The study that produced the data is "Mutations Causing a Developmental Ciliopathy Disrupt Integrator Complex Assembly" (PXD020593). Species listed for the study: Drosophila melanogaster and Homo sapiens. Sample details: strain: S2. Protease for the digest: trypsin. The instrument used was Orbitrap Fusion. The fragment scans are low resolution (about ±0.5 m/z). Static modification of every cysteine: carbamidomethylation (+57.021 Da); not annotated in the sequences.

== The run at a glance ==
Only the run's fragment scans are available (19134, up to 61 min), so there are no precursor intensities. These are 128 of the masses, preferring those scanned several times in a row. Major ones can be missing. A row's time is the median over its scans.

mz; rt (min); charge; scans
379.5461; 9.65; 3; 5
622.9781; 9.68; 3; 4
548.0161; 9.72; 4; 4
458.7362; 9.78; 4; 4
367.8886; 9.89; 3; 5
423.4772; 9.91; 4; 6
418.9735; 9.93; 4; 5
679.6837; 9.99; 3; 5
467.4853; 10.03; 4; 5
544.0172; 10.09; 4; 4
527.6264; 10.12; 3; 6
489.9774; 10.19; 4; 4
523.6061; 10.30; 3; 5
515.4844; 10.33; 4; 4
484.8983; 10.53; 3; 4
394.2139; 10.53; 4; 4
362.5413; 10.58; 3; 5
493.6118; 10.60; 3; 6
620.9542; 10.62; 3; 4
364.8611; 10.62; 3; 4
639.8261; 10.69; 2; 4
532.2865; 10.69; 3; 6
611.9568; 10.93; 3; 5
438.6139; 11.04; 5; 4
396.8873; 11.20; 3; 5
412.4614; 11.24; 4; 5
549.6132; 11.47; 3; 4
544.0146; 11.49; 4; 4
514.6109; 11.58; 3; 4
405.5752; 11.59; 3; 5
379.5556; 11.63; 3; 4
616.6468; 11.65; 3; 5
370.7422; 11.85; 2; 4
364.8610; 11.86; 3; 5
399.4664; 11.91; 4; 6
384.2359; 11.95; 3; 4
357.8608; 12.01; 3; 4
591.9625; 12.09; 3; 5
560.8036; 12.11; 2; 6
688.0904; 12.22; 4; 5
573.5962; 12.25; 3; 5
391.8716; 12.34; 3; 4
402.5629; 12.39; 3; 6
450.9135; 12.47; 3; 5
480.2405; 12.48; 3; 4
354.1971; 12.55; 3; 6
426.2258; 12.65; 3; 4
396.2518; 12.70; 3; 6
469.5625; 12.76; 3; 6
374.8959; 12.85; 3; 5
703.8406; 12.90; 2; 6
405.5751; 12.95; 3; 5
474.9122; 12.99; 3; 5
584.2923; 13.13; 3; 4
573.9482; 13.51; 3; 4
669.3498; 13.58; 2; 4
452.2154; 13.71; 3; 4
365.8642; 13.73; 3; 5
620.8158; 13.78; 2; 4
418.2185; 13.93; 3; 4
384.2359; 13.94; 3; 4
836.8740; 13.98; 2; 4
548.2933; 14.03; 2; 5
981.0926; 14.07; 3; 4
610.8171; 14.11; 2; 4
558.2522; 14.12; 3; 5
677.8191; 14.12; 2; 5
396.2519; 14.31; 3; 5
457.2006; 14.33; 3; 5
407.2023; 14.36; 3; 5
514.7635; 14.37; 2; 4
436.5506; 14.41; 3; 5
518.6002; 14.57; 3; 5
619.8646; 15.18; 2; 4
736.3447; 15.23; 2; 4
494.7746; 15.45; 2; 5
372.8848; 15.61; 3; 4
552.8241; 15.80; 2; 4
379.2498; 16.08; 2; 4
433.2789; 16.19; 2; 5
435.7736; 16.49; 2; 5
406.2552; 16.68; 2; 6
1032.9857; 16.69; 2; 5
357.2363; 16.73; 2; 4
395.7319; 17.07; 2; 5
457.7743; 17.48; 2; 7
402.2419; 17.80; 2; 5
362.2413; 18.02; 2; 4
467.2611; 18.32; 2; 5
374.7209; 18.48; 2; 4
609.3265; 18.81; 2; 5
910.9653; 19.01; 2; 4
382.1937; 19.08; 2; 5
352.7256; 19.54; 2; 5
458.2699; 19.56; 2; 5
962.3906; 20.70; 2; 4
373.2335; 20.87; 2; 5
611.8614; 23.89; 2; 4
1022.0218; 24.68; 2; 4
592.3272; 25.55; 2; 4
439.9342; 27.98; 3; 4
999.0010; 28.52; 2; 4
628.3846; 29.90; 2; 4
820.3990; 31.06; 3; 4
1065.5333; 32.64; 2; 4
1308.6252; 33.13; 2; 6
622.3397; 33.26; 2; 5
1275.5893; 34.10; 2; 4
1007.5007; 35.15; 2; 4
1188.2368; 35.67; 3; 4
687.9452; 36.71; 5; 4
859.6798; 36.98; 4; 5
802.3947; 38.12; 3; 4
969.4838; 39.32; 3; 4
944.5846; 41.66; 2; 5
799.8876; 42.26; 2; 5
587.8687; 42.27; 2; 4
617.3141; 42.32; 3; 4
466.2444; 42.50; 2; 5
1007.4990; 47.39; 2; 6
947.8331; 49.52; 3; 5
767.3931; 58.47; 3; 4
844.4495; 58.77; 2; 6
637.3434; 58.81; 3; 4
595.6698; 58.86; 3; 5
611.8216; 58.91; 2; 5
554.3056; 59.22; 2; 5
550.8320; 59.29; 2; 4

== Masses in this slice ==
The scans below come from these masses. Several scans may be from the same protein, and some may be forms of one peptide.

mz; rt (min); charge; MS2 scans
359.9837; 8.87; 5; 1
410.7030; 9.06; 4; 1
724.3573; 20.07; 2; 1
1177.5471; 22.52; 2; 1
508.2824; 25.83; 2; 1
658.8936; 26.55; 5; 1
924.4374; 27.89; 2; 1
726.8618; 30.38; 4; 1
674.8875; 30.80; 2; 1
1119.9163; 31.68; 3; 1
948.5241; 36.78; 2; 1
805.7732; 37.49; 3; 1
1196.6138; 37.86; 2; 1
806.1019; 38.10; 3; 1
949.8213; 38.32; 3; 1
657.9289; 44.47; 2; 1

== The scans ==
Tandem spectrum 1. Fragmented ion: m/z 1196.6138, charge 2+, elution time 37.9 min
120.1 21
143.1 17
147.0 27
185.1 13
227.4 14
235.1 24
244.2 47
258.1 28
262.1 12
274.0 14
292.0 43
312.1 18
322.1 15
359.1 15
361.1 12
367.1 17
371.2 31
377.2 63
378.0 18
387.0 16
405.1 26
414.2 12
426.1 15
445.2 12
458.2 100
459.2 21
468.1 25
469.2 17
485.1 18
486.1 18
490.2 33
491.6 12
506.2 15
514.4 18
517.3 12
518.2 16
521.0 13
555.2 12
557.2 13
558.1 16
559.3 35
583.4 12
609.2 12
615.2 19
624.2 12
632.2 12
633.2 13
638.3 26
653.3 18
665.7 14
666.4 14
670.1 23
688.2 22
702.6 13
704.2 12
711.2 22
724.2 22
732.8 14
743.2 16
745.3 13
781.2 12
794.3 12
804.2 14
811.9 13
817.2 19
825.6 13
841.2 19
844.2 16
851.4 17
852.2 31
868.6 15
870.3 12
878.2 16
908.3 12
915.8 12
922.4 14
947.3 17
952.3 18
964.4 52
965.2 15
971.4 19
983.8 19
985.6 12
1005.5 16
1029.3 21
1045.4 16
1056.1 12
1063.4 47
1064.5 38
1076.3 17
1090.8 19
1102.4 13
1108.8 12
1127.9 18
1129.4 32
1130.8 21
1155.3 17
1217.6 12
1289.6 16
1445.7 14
Proposed peptide: FSGILDQGEGVLIVFEETPVDK
P(correct): 0.99
Source protein: 26S proteasome non-ATPase regulatory subunit 11 (Rpn6, Q7KLV9)
Peaks accounted for:
m/z 147.0: y1
m/z 262.1: y2
m/z 361.1: y3
m/z 458.2: y4
m/z 559.3: y5
m/z 688.2: y6
m/z 817.2: y7
m/z 964.4: y8
m/z 1063.4: y9
m/z 1289.6: y11
m/z 1445.7: y13
m/z 235.1: b2
m/z 292.0: b3
m/z 405.1: b4
m/z 518.2: b5
m/z 633.2: b6
m/z 1045.4: y9-H2O
m/z 274.0: b3-H2O
m/z 387.0: b4-H2O
m/z 615.2: b6-H2O
m/z 743.2: b7-H2O
m/z 377.2: a4
m/z 490.2: a5
m/z 947.3: b9 or y8-NH3
m/z 459.2: y4+i
m/z 1064.5: y9+i

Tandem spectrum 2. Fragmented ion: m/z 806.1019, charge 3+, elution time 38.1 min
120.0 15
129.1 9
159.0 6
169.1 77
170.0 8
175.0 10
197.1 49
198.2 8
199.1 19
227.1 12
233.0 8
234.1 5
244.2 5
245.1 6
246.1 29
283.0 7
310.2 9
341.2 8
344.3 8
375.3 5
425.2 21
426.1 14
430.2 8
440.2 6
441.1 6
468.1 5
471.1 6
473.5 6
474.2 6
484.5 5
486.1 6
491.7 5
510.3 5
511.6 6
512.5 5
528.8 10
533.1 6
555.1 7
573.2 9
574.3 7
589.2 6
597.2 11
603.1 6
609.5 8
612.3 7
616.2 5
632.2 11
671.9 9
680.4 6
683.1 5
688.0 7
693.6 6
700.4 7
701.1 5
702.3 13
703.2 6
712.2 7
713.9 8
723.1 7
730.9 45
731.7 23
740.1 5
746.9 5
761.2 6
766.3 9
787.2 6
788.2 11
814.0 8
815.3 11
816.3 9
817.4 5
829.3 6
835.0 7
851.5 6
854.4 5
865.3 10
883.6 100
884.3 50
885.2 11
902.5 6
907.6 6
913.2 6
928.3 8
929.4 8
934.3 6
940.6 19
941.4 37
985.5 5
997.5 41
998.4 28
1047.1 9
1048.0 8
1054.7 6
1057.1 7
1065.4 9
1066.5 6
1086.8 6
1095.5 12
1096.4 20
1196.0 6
Proposed peptide: LLPVLDPNEVCTHLLEVLN[Deamidated]AR
P(correct): 0.98
Source protein: CG9273-PA (CG9273, C0MJ04)
Peaks accounted for:
m/z 175.0: y1
m/z 246.1: y2
m/z 474.2: y4
m/z 573.2: y5
m/z 702.3: y6
m/z 815.3: y7
m/z 928.3: y8
m/z 1065.4: y9
m/z 883.6: y15^2
m/z 941.4: y16^2
m/z 997.5: y17^2
m/z 1047.1: y18^2
m/z 1095.5: y19^2
m/z 730.9: y19^3
m/z 227.1: b2
m/z 199.1: a2
m/z 703.2: y6+i
m/z 1066.5: y9+i

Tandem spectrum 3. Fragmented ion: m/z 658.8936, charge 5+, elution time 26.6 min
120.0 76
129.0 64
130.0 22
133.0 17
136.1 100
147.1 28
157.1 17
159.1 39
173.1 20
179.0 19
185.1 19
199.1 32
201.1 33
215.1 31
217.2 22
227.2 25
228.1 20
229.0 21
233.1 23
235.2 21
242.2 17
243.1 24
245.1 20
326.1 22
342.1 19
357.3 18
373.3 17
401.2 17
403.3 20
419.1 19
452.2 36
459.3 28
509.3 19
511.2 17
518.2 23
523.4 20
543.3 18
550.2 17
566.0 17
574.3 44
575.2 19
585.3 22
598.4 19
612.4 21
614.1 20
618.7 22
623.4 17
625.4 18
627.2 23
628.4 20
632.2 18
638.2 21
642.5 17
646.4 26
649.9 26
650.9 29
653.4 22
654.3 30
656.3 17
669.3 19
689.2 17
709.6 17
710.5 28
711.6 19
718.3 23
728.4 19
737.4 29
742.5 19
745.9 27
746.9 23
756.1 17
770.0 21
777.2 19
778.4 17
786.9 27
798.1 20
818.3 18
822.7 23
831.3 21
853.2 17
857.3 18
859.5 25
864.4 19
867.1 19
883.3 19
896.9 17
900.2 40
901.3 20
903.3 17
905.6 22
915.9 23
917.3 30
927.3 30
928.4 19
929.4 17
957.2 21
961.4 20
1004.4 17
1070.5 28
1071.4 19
Proposed peptide: not identified

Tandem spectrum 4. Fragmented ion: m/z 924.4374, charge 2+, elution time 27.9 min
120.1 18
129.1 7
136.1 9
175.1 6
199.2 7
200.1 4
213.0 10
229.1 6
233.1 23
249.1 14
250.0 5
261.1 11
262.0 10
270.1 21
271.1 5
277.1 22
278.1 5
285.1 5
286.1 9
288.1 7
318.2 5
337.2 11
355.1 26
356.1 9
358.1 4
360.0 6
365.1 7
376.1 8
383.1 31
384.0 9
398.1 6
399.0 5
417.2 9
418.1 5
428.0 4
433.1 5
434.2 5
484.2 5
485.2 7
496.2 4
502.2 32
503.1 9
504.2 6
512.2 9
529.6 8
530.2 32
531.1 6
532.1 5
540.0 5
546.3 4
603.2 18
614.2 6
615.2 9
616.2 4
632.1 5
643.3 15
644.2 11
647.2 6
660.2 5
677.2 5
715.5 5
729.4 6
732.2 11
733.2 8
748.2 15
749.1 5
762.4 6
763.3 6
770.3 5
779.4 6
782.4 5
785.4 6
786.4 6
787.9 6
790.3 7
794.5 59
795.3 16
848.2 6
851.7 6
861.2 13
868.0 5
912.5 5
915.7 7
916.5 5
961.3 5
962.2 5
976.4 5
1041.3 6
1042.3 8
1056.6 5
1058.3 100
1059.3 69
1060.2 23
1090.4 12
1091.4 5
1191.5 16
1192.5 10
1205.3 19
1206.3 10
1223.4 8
Proposed peptide: LFPDGLFPNDNNQNSR
P(correct): 0.99
Source protein: Stress-activated protein kinase JNK (bsk, P92208)
Peaks accounted for:
m/z 175.1: y1
m/z 262.0: y2
m/z 376.1: y3
m/z 504.2: y4
m/z 732.2: y6
m/z 961.3: y8
m/z 1058.3: y9
m/z 1205.3: y10
m/z 603.2: y10^2
m/z 794.5: y14^2
m/z 261.1: b2
m/z 530.2: b5
m/z 643.3: b6
m/z 790.3: b7
m/z 512.2: b5-H2O
m/z 233.1: a2
m/z 502.2: a5
m/z 615.2: a6
m/z 762.4: a7
m/z 120.1: imm F
m/z 531.1: b5+i
m/z 1059.3: y9+i
m/z 1206.3: y10+i

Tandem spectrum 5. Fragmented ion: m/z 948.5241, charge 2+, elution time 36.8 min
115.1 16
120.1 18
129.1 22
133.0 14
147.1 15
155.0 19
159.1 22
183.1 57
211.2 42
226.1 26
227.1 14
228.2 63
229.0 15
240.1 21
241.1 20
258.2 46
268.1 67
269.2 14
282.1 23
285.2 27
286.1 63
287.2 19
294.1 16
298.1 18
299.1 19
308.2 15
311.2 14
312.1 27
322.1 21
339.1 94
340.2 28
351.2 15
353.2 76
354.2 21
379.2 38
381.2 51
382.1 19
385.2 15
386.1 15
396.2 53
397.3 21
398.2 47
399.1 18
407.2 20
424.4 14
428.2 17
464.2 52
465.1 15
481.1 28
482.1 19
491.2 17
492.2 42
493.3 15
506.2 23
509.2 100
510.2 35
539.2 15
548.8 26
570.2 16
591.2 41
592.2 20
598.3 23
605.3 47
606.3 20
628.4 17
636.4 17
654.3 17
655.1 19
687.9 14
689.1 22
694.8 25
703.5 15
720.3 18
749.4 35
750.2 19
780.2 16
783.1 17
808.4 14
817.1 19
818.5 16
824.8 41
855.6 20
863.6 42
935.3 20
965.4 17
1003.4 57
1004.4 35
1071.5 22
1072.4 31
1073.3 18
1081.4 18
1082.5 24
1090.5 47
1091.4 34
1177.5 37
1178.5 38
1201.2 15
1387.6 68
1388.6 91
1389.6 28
Proposed peptide: LGPLQPLSSPWDVAIFR
P(correct): 0.99
Source protein: RE33981p (anon-EST:Posey268, Q9W5T4)
Peaks accounted for:
m/z 322.1: y2
m/z 506.2: y4
m/z 605.3: y5
m/z 720.3: y6
m/z 1003.4: y8
m/z 1090.5: y9
m/z 1177.5: y10
m/z 1387.6: y12
m/z 863.6: y15^2
m/z 268.1: b3
m/z 381.2: b4
m/z 509.2: b5
m/z 606.3: b6
m/z 491.2: b5-H2O
m/z 492.2: b5-NH3
m/z 240.1: a3
m/z 353.2: a4
m/z 481.1: a5
m/z 120.1: imm F
m/z 159.1: imm W
m/z 382.1: b4+i
m/z 493.3: b5-NH3+i
m/z 510.2: b5+i
m/z 1004.4: y8+i
m/z 1091.4: y9+i

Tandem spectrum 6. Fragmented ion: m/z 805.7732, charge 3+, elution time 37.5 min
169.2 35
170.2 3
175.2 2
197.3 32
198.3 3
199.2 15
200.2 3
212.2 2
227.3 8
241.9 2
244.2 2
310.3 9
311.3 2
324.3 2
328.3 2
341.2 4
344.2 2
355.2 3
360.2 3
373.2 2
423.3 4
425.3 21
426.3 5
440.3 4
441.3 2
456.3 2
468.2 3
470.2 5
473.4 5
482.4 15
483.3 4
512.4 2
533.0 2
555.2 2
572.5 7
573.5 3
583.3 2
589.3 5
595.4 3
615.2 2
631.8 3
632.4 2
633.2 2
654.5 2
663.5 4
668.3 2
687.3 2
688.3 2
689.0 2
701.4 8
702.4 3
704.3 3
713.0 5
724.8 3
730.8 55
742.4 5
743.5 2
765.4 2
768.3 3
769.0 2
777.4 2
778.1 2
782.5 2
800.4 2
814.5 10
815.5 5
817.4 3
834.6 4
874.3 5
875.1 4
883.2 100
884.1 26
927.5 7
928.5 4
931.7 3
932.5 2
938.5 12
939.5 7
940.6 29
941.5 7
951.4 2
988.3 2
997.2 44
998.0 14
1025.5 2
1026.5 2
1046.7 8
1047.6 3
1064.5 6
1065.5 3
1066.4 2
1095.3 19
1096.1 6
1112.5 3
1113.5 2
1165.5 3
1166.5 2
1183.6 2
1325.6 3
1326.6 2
Relative to scan 2, the neutral mass is about 0.99 Da lighter. Recurring here: scan 2's b2, y1, y15^2, y17^2, y19^2 and y19^3.
Proposed peptide: LLPVLDPNEVCTHLLEVLNAR
P(correct): 0.99
Source protein: CG9273-PA (CG9273, C0MJ04)
Peaks accounted for:
m/z 175.2: y1
m/z 360.2: y3
m/z 473.4: y4
m/z 572.5: y5
m/z 701.4: y6
m/z 814.5: y7
m/z 927.5: y8
m/z 1064.5: y9
m/z 1165.5: y10
m/z 1325.6: y11
m/z 663.5: y11^2
m/z 713.0: y12^2
m/z 777.4: y13^2
m/z 883.2: y15^2
m/z 940.6: y16^2
m/z 997.2: y17^2
m/z 1095.3: y19^2
m/z 730.8: y19^3
m/z 227.3: b2
m/z 423.3: b4
m/z 199.2: a2
m/z 1046.7: y18^2 or y9-H2O
m/z 573.5: y5+i
m/z 702.4: y6+i
m/z 815.5: y7+i
m/z 928.5: y8+i
m/z 1065.5: y9+i
m/z 1166.5: y10+i
m/z 1326.6: y11+i

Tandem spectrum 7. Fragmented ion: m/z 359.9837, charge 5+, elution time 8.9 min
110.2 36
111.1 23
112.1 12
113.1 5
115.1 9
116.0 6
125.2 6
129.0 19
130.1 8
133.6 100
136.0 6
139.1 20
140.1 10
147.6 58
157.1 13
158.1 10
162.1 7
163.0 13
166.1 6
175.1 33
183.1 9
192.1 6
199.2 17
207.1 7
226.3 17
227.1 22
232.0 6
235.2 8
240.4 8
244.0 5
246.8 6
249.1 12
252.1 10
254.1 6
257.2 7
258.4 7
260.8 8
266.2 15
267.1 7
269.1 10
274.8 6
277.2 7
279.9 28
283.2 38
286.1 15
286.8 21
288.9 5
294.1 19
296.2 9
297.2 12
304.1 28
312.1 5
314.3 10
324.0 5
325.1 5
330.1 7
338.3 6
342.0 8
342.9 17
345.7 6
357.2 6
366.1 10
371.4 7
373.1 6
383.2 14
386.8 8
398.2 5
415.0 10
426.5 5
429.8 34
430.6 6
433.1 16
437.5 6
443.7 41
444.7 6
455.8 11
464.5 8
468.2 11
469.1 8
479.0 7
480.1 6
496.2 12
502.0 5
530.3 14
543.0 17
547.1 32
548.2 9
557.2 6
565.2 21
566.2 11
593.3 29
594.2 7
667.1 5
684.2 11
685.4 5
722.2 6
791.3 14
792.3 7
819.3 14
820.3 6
Proposed peptide: RHPERPIPEHNEER
P(correct): 0.99
Source protein: La protein homolog (La, P40796)
Peaks accounted for:
m/z 175.1: y1
m/z 304.1: y2
m/z 433.1: y3
m/z 547.1: y4
m/z 684.2: y5
m/z 342.9: y5^2
m/z 455.8: y7^2
m/z 294.1: b2
m/z 147.6: b2^2
m/z 260.8: b4^2
m/z 443.7: b7^2
m/z 157.1: y1-H2O
m/z 286.1: y2-H2O
m/z 373.1: b3-H2O
m/z 129.0: a1
m/z 266.2: a2
m/z 110.2: imm H
m/z 548.2: y4+i
m/z 685.4: y5+i

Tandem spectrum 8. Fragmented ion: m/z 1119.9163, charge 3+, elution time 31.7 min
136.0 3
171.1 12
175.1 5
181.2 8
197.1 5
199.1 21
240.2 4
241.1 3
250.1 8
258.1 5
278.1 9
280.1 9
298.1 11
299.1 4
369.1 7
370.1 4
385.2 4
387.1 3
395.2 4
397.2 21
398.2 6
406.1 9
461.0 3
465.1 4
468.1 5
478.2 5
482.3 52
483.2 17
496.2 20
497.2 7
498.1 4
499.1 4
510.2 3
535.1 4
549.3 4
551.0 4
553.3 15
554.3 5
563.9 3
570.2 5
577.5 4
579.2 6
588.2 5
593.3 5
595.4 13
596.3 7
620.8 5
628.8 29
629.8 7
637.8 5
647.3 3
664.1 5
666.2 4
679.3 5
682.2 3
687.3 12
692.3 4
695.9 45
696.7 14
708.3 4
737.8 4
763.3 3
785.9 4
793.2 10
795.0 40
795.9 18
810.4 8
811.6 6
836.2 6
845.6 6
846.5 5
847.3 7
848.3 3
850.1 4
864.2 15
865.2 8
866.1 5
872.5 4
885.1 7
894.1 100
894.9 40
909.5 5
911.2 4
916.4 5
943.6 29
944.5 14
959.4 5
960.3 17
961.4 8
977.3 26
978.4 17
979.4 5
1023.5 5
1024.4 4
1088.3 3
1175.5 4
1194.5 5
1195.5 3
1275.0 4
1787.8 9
Proposed peptide: NYQEEEALPTVVVVPTPTPVGNNVQEAPPIR
P(correct): 0.99
Source protein: Pre-mRNA-splicing regulator female-lethal(2)D (fl(2)d, Q9Y091)
Peaks accounted for:
m/z 175.1: y1
m/z 385.2: y3
m/z 482.3: y4
m/z 553.3: y5
m/z 810.4: y7
m/z 909.5: y8
m/z 1023.5: y9
m/z 1194.5: y11
m/z 695.9: y13^2
m/z 795.0: y15^2
m/z 894.1: y17^2
m/z 943.6: y18^2
m/z 278.1: b2
m/z 406.1: b3
m/z 535.1: b4
m/z 664.1: b5
m/z 793.2: b6
m/z 397.2: b6^2
m/z 864.2: b7
m/z 977.3: b8
m/z 1175.5: b10
m/z 847.3: b7-NH3
m/z 959.4: b8-H2O
m/z 960.3: b8-NH3
m/z 250.1: a2
m/z 136.0: imm Y
m/z 483.2: y4+i
m/z 554.3: y5+i
m/z 848.3: b7-NH3+i
m/z 865.2: b7+i
m/z 961.4: b8-NH3+i
m/z 978.4: b8+i
m/z 1195.5: y11+i

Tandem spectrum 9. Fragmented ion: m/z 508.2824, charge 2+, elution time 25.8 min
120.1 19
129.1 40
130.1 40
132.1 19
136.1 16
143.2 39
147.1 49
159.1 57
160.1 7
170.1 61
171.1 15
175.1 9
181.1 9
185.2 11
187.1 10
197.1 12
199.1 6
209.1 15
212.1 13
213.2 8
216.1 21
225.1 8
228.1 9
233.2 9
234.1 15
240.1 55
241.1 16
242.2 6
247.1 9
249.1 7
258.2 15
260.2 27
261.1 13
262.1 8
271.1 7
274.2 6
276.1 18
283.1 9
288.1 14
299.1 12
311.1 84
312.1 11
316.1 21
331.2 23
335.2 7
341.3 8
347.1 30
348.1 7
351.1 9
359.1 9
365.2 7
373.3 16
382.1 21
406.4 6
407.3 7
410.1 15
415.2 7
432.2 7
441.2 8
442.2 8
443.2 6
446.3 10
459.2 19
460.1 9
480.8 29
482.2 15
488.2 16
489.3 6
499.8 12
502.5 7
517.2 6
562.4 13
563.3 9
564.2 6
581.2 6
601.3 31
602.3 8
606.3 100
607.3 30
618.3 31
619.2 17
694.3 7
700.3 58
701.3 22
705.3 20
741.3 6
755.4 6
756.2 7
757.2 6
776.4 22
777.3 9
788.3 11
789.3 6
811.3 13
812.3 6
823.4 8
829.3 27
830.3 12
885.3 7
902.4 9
Proposed peptide: [Gln->pyro-Glu]-QQAVFQAIK
P(correct): 0.99
Source protein: CG9273-PA (CG9273, C0MJ04)
Peaks accounted for:
m/z 147.1: y1
m/z 260.2: y2
m/z 331.2: y3
m/z 459.2: y4
m/z 606.3: y5
m/z 705.3: y6
m/z 776.4: y7
m/z 240.1: b2
m/z 311.1: b3
m/z 756.2: b7
m/z 129.1: y1-H2O
m/z 441.2: y4-H2O
m/z 442.2: y4-NH3
m/z 212.1: a2
m/z 283.1: a3
m/z 120.1: imm F
m/z 607.3: y5+i
m/z 777.3: y7+i

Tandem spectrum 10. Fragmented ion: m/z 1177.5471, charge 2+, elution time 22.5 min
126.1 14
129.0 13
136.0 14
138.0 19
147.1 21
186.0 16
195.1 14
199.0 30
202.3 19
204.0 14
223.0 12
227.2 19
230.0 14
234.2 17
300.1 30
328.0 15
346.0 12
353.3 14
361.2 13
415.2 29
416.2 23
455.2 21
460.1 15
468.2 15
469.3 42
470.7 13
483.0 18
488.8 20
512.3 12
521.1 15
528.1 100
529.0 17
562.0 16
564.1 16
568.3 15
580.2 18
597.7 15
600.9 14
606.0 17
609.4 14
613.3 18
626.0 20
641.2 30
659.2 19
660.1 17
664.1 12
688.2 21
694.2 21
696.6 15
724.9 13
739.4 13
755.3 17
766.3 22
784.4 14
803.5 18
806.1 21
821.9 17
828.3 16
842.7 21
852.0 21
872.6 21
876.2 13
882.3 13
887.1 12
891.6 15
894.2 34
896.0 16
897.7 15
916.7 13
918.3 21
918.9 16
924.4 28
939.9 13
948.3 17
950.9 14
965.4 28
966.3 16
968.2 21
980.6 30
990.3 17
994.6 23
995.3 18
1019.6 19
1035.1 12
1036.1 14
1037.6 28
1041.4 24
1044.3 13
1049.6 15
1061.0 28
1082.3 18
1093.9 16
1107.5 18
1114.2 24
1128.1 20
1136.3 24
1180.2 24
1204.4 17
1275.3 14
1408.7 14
Proposed peptide: IIDADIMSGESNAAAEANATSSSK at M+1
P(correct): 0.99
Source protein: Protein associated with topo II related - 1, isoform A (Patr-1, Q9VEN9)
Peaks accounted for:
m/z 147.1: y1
m/z 580.2: y6
m/z 694.2: y7
m/z 894.2: y9
m/z 965.4: y10
m/z 1107.5: y12
m/z 227.2: b2
m/z 528.1: b5
m/z 641.2: b6
m/z 129.0: y1-H2O
m/z 876.2: y9-H2O
m/z 948.3: y10-NH3
m/z 199.0: a2
m/z 613.3: a6
m/z 529.0: b5+i
m/z 966.3: y10+i

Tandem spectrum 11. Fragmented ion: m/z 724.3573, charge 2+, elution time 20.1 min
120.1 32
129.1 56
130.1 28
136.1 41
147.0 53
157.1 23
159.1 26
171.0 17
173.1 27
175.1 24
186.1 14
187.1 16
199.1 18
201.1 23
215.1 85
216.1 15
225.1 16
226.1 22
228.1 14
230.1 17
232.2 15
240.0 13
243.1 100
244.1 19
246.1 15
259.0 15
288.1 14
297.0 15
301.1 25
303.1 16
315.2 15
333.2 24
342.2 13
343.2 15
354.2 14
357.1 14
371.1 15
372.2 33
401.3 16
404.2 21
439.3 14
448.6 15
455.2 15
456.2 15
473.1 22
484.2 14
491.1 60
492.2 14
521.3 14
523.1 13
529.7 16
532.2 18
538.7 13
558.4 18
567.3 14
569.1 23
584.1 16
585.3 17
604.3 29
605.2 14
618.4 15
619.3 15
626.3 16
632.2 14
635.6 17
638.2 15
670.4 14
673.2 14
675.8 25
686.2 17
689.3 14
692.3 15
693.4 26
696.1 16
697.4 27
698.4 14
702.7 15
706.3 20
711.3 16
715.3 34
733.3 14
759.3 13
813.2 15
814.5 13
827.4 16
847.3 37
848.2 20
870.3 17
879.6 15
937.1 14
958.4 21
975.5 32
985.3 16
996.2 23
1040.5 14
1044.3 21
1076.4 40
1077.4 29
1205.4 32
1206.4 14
Proposed peptide: LEETQNELSAWK
P(correct): 0.99
Source protein: Pre-mRNA-splicing regulator female-lethal(2)D (fl(2)d, Q9Y091)
Peaks accounted for:
m/z 147.0: y1
m/z 333.2: y2
m/z 404.2: y3
m/z 491.1: y4
m/z 604.3: y5
m/z 733.3: y6
m/z 847.3: y7
m/z 975.5: y8
m/z 1076.4: y9
m/z 1205.4: y10
m/z 243.1: b2
m/z 372.2: b3
m/z 473.1: b4
m/z 1044.3: b9
m/z 129.1: y1-H2O
m/z 315.2: y2-H2O
m/z 225.1: b2-H2O
m/z 354.2: b3-H2O
m/z 455.2: b4-H2O
m/z 584.1: b5-NH3
m/z 215.1: a2
m/z 159.1: imm W
m/z 492.2: y4+i
m/z 605.2: y5+i
m/z 848.2: y7+i
m/z 1077.4: y9+i
m/z 1206.4: y10+i

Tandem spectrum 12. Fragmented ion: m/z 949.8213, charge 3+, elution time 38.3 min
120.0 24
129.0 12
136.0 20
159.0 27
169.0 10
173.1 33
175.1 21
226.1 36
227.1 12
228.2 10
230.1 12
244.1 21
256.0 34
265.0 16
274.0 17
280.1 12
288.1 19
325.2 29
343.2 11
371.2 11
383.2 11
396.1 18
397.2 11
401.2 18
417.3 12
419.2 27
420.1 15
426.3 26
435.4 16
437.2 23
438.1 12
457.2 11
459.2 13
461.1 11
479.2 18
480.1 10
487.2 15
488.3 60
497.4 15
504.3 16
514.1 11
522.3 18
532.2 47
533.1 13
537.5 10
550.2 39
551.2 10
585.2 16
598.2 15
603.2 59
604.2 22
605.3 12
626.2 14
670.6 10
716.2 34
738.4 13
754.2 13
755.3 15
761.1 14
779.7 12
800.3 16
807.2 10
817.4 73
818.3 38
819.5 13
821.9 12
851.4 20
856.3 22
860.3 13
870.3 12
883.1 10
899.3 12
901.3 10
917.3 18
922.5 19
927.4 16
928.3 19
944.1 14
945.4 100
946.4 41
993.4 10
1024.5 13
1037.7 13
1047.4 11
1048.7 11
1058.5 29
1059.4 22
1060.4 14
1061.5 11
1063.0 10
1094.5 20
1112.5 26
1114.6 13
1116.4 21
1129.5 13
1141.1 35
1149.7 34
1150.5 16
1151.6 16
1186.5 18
Proposed peptide: TATYLPQVATEQGWDQLQTIDSLLR
P(correct): 0.99
Source protein: Uncharacterized protein CG5902 (CG5902, Q9VCF0)
Peaks accounted for:
m/z 175.1: y1
m/z 288.1: y2
m/z 401.2: y3
m/z 488.3: y4
m/z 603.2: y5
m/z 716.2: y6
m/z 817.4: y7
m/z 1058.5: y9
m/z 901.3: y15^2
m/z 1149.7: y20^2
m/z 173.1: b2
m/z 274.0: b3
m/z 437.2: b4
m/z 550.2: b5
m/z 383.2: y3-H2O
m/z 585.2: y5-H2O
m/z 256.0: b3-H2O
m/z 532.2: b5-H2O
m/z 927.4: b9-H2O or y8-H2O
m/z 928.3: b9-NH3 or y8-NH3
m/z 945.4: y8 or b9
m/z 136.0: imm Y
m/z 159.0: imm W
m/z 533.1: b5-H2O+i
m/z 551.2: b5+i
m/z 604.2: y5+i
m/z 818.3: y7+i
m/z 1059.4: y9+i

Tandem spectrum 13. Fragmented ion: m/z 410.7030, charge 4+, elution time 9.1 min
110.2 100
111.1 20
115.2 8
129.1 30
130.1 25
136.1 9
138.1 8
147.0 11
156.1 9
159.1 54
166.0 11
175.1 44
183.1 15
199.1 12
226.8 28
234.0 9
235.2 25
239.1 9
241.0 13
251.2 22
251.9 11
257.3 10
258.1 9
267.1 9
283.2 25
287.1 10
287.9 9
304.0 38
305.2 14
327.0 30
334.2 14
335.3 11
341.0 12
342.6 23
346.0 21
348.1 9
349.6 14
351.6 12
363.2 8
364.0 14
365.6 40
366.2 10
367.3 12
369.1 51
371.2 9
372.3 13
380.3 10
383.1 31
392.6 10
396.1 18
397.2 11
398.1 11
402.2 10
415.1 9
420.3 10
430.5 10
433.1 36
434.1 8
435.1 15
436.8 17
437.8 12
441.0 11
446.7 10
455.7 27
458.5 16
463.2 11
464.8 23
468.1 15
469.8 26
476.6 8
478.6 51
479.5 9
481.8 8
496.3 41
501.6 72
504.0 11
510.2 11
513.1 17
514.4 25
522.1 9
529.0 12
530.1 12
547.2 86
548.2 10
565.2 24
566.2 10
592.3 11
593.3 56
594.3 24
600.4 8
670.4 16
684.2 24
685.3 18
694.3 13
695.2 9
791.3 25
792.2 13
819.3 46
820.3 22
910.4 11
Relative to scan 7, the neutral mass is about 156.10 Da lighter. Shared peaks include scan 7's y1, y2, y3, y4, y5 and y7^2. Moved by the same mass, divided by the ion's charge: that scan's b7^2 to 365.6 (b6^2 here).
Proposed peptide: HPERPIPEHNEER
P(correct): 0.99
Source protein: La protein homolog (La, P40796)
Peaks accounted for:
m/z 175.1: y1
m/z 304.0: y2
m/z 433.1: y3
m/z 547.2: y4
m/z 684.2: y5
m/z 910.4: y7
m/z 455.7: y7^2
m/z 501.6: y12^3
m/z 235.2: b2
m/z 364.0: b3
m/z 365.6: b6^2
m/z 478.6: b8^2
m/z 600.4: b5-NH3
m/z 110.2: imm H
m/z 434.1: y3+i
m/z 548.2: y4+i

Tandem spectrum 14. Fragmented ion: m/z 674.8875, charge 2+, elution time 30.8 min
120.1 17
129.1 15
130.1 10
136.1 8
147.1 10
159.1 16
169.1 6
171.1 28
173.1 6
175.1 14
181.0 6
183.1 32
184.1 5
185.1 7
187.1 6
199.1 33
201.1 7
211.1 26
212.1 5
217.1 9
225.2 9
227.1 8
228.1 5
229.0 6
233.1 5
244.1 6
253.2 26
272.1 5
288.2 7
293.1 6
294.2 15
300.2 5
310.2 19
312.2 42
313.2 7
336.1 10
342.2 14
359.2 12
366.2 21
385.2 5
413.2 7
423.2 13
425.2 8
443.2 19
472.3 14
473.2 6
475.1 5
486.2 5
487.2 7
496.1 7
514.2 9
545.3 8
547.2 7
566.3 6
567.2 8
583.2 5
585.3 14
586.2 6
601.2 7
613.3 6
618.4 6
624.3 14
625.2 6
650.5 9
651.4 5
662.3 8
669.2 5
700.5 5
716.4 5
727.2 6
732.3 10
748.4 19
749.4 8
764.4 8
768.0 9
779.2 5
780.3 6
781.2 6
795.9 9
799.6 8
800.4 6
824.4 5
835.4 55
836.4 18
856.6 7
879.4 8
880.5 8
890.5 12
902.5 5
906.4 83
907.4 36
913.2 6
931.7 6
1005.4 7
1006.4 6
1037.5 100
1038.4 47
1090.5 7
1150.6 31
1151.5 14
Proposed peptide: TPIMASYLIALR
P(correct): 0.99
Source protein: Cleavage and polyadenylation specificity factor subunit 1 (Cpsf160, Q9V726)
Peaks accounted for:
m/z 175.1: y1
m/z 288.2: y2
m/z 359.2: y3
m/z 472.3: y4
m/z 585.3: y5
m/z 748.4: y6
m/z 835.4: y7
m/z 906.4: y8
m/z 1037.5: y9
m/z 1150.6: y10
m/z 624.3: y11^2
m/z 199.1: b2
m/z 312.2: b3
m/z 443.2: b4
m/z 514.2: b5
m/z 601.2: b6
m/z 764.4: b7
m/z 342.2: y3-NH3
m/z 181.0: b2-H2O
m/z 294.2: b3-H2O
m/z 425.2: b4-H2O
m/z 496.1: b5-H2O
m/z 583.2: b6-H2O
m/z 171.1: a2
m/z 486.2: a5
m/z 136.1: imm Y
m/z 586.2: y5+i
m/z 749.4: y6+i
m/z 836.4: y7+i
m/z 907.4: y8+i
m/z 1038.4: y9+i
m/z 1151.5: y10+i

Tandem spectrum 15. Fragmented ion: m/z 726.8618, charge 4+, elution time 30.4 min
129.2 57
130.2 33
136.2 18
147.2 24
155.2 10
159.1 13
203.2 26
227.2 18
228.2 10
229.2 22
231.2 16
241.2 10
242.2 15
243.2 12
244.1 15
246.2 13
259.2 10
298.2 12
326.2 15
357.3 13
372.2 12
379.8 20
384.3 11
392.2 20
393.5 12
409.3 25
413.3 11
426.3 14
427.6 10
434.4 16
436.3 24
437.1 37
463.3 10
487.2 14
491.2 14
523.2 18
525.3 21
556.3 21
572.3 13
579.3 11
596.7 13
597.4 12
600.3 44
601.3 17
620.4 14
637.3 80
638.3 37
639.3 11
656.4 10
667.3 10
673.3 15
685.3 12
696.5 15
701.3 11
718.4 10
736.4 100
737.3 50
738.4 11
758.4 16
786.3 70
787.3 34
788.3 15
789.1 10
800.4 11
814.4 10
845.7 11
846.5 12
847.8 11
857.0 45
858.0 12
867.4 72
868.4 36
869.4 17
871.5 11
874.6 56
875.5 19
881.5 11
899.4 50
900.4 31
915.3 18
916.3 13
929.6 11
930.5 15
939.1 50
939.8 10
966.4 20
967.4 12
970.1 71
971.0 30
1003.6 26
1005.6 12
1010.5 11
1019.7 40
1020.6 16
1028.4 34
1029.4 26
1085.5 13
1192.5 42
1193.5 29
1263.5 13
Proposed peptide: IDAHYWLEEGDALKAPEVMVNNYVK
P(correct): 0.99
Source protein: CG9273-PA (CG9273, C0MJ04)
Peaks accounted for:
m/z 147.2: y1
m/z 246.2: y2
m/z 409.3: y3
m/z 523.2: y4
m/z 637.3: y5
m/z 736.4: y6
m/z 867.4: y7
m/z 434.4: y7^2
m/z 966.4: y8
m/z 1192.5: y10
m/z 1263.5: y11
m/z 696.5: y12^2
m/z 874.6: y16^2
m/z 939.1: y17^2
m/z 1003.6: y18^2
m/z 437.1: b4
m/z 600.3: b5
m/z 786.3: b6
m/z 899.4: b7
m/z 1028.4: b8
m/z 579.3: b9^2
m/z 857.0: b15^2
m/z 970.1: b17^2
m/z 1019.7: b18^2
m/z 392.2: y3-NH3
m/z 229.2: b2 or y2-NH3
m/z 1010.5: b18-H2O^2 or b8-H2O
m/z 136.2: imm Y
m/z 159.1: imm W
m/z 601.3: b5+i
m/z 638.3: y5+i
m/z 737.3: y6+i
m/z 787.3: b6+i
m/z 868.4: y7+i
m/z 900.4: b7+i
m/z 967.4: y8+i
m/z 1029.4: b8+i
m/z 1193.5: y10+i

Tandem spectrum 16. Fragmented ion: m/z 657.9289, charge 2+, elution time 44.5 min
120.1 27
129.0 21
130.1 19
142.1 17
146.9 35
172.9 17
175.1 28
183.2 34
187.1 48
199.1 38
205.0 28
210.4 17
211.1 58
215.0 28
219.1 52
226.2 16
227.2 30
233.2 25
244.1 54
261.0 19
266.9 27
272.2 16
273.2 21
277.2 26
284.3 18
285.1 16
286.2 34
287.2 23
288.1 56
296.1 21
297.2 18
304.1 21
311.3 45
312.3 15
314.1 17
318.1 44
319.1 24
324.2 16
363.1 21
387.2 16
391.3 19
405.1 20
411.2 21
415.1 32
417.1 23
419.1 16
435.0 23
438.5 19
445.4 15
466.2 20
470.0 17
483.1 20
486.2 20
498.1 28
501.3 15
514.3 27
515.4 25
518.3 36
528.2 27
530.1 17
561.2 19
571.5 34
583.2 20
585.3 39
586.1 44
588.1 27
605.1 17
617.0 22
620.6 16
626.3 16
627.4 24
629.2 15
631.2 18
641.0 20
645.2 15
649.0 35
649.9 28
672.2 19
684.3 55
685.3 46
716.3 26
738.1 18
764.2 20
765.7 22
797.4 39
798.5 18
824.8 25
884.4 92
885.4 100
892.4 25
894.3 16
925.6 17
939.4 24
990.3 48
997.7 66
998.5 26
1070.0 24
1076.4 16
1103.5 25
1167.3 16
Proposed peptide: FGILSLVALILR
P(correct): 0.99
Source protein: Protein associated with topo II related - 1, isoform A (Patr-1, Q9VEN9)
Peaks accounted for:
m/z 175.1: y1
m/z 288.1: y2
m/z 514.3: y4
m/z 585.3: y5
m/z 684.3: y6
m/z 797.4: y7
m/z 884.4: y8
m/z 997.7: y9
m/z 205.0: b2
m/z 318.1: b3
m/z 518.3: b5
m/z 631.2: b6
m/z 187.1: b2-H2O
m/z 649.0: precursor-H2O^2
m/z 798.5: y7+i
m/z 998.5: y9+i

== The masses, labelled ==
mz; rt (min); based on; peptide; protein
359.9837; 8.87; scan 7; RHPERPIPEHNEER; La
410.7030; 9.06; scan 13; HPERPIPEHNEER; La
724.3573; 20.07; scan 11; LEETQNELSAWK; fl(2)d
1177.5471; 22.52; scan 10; IIDADIMSGESNAAAEANATSSSK at M+1; Patr-1
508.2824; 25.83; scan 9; [Gln->pyro-Glu]-QQAVFQAIK; CG9273-PA (C0MJ04)
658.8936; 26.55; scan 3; unlabelled; -
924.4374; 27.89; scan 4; LFPDGLFPNDNNQNSR; bsk
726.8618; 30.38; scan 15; IDAHYWLEEGDALKAPEVMVNNYVK; CG9273-PA (C0MJ04)
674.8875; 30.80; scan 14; TPIMASYLIALR; Cpsf160
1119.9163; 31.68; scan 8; NYQEEEALPTVVVVPTPTPVGNNVQEAPPIR; fl(2)d
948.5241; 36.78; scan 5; LGPLQPLSSPWDVAIFR; anon-EST:Posey268
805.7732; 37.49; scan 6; LLPVLDPNEVCTHLLEVLNAR; CG9273-PA (C0MJ04)
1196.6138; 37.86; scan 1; FSGILDQGEGVLIVFEETPVDK; Rpn6
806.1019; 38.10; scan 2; LLPVLDPNEVCTHLLEVLN[Deamidated]AR; CG9273-PA (C0MJ04)
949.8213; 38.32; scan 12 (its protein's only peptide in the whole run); TATYLPQVATEQGWDQLQTIDSLLR; CG5902 (rests on one peptide)
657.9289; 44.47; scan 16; FGILSLVALILR; Patr-1

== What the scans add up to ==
- Scans 2, 6, 9 and 15: 3 peptides of CG9273-PA (CG9273, C0MJ04). These scans cover residues 80-104, 123-143 and 187-195 of its 246 residues.
- Scans 7 and 13: 2 peptides of La protein homolog (La, P40796). These scans cover residues 129-142 of its 390 residues.
- Scans 8 and 11: 2 peptides of Pre-mRNA-splicing regulator female-lethal(2)D (fl(2)d, Q9Y091). These scans cover residues 198-209 and 390-420 of its 536 residues.
- Scans 10 and 16: 2 peptides of Protein associated with topo II related - 1, isoform A (Patr-1, Q9VEN9). These scans cover residues 643-666 and 877-888 of its 968 residues.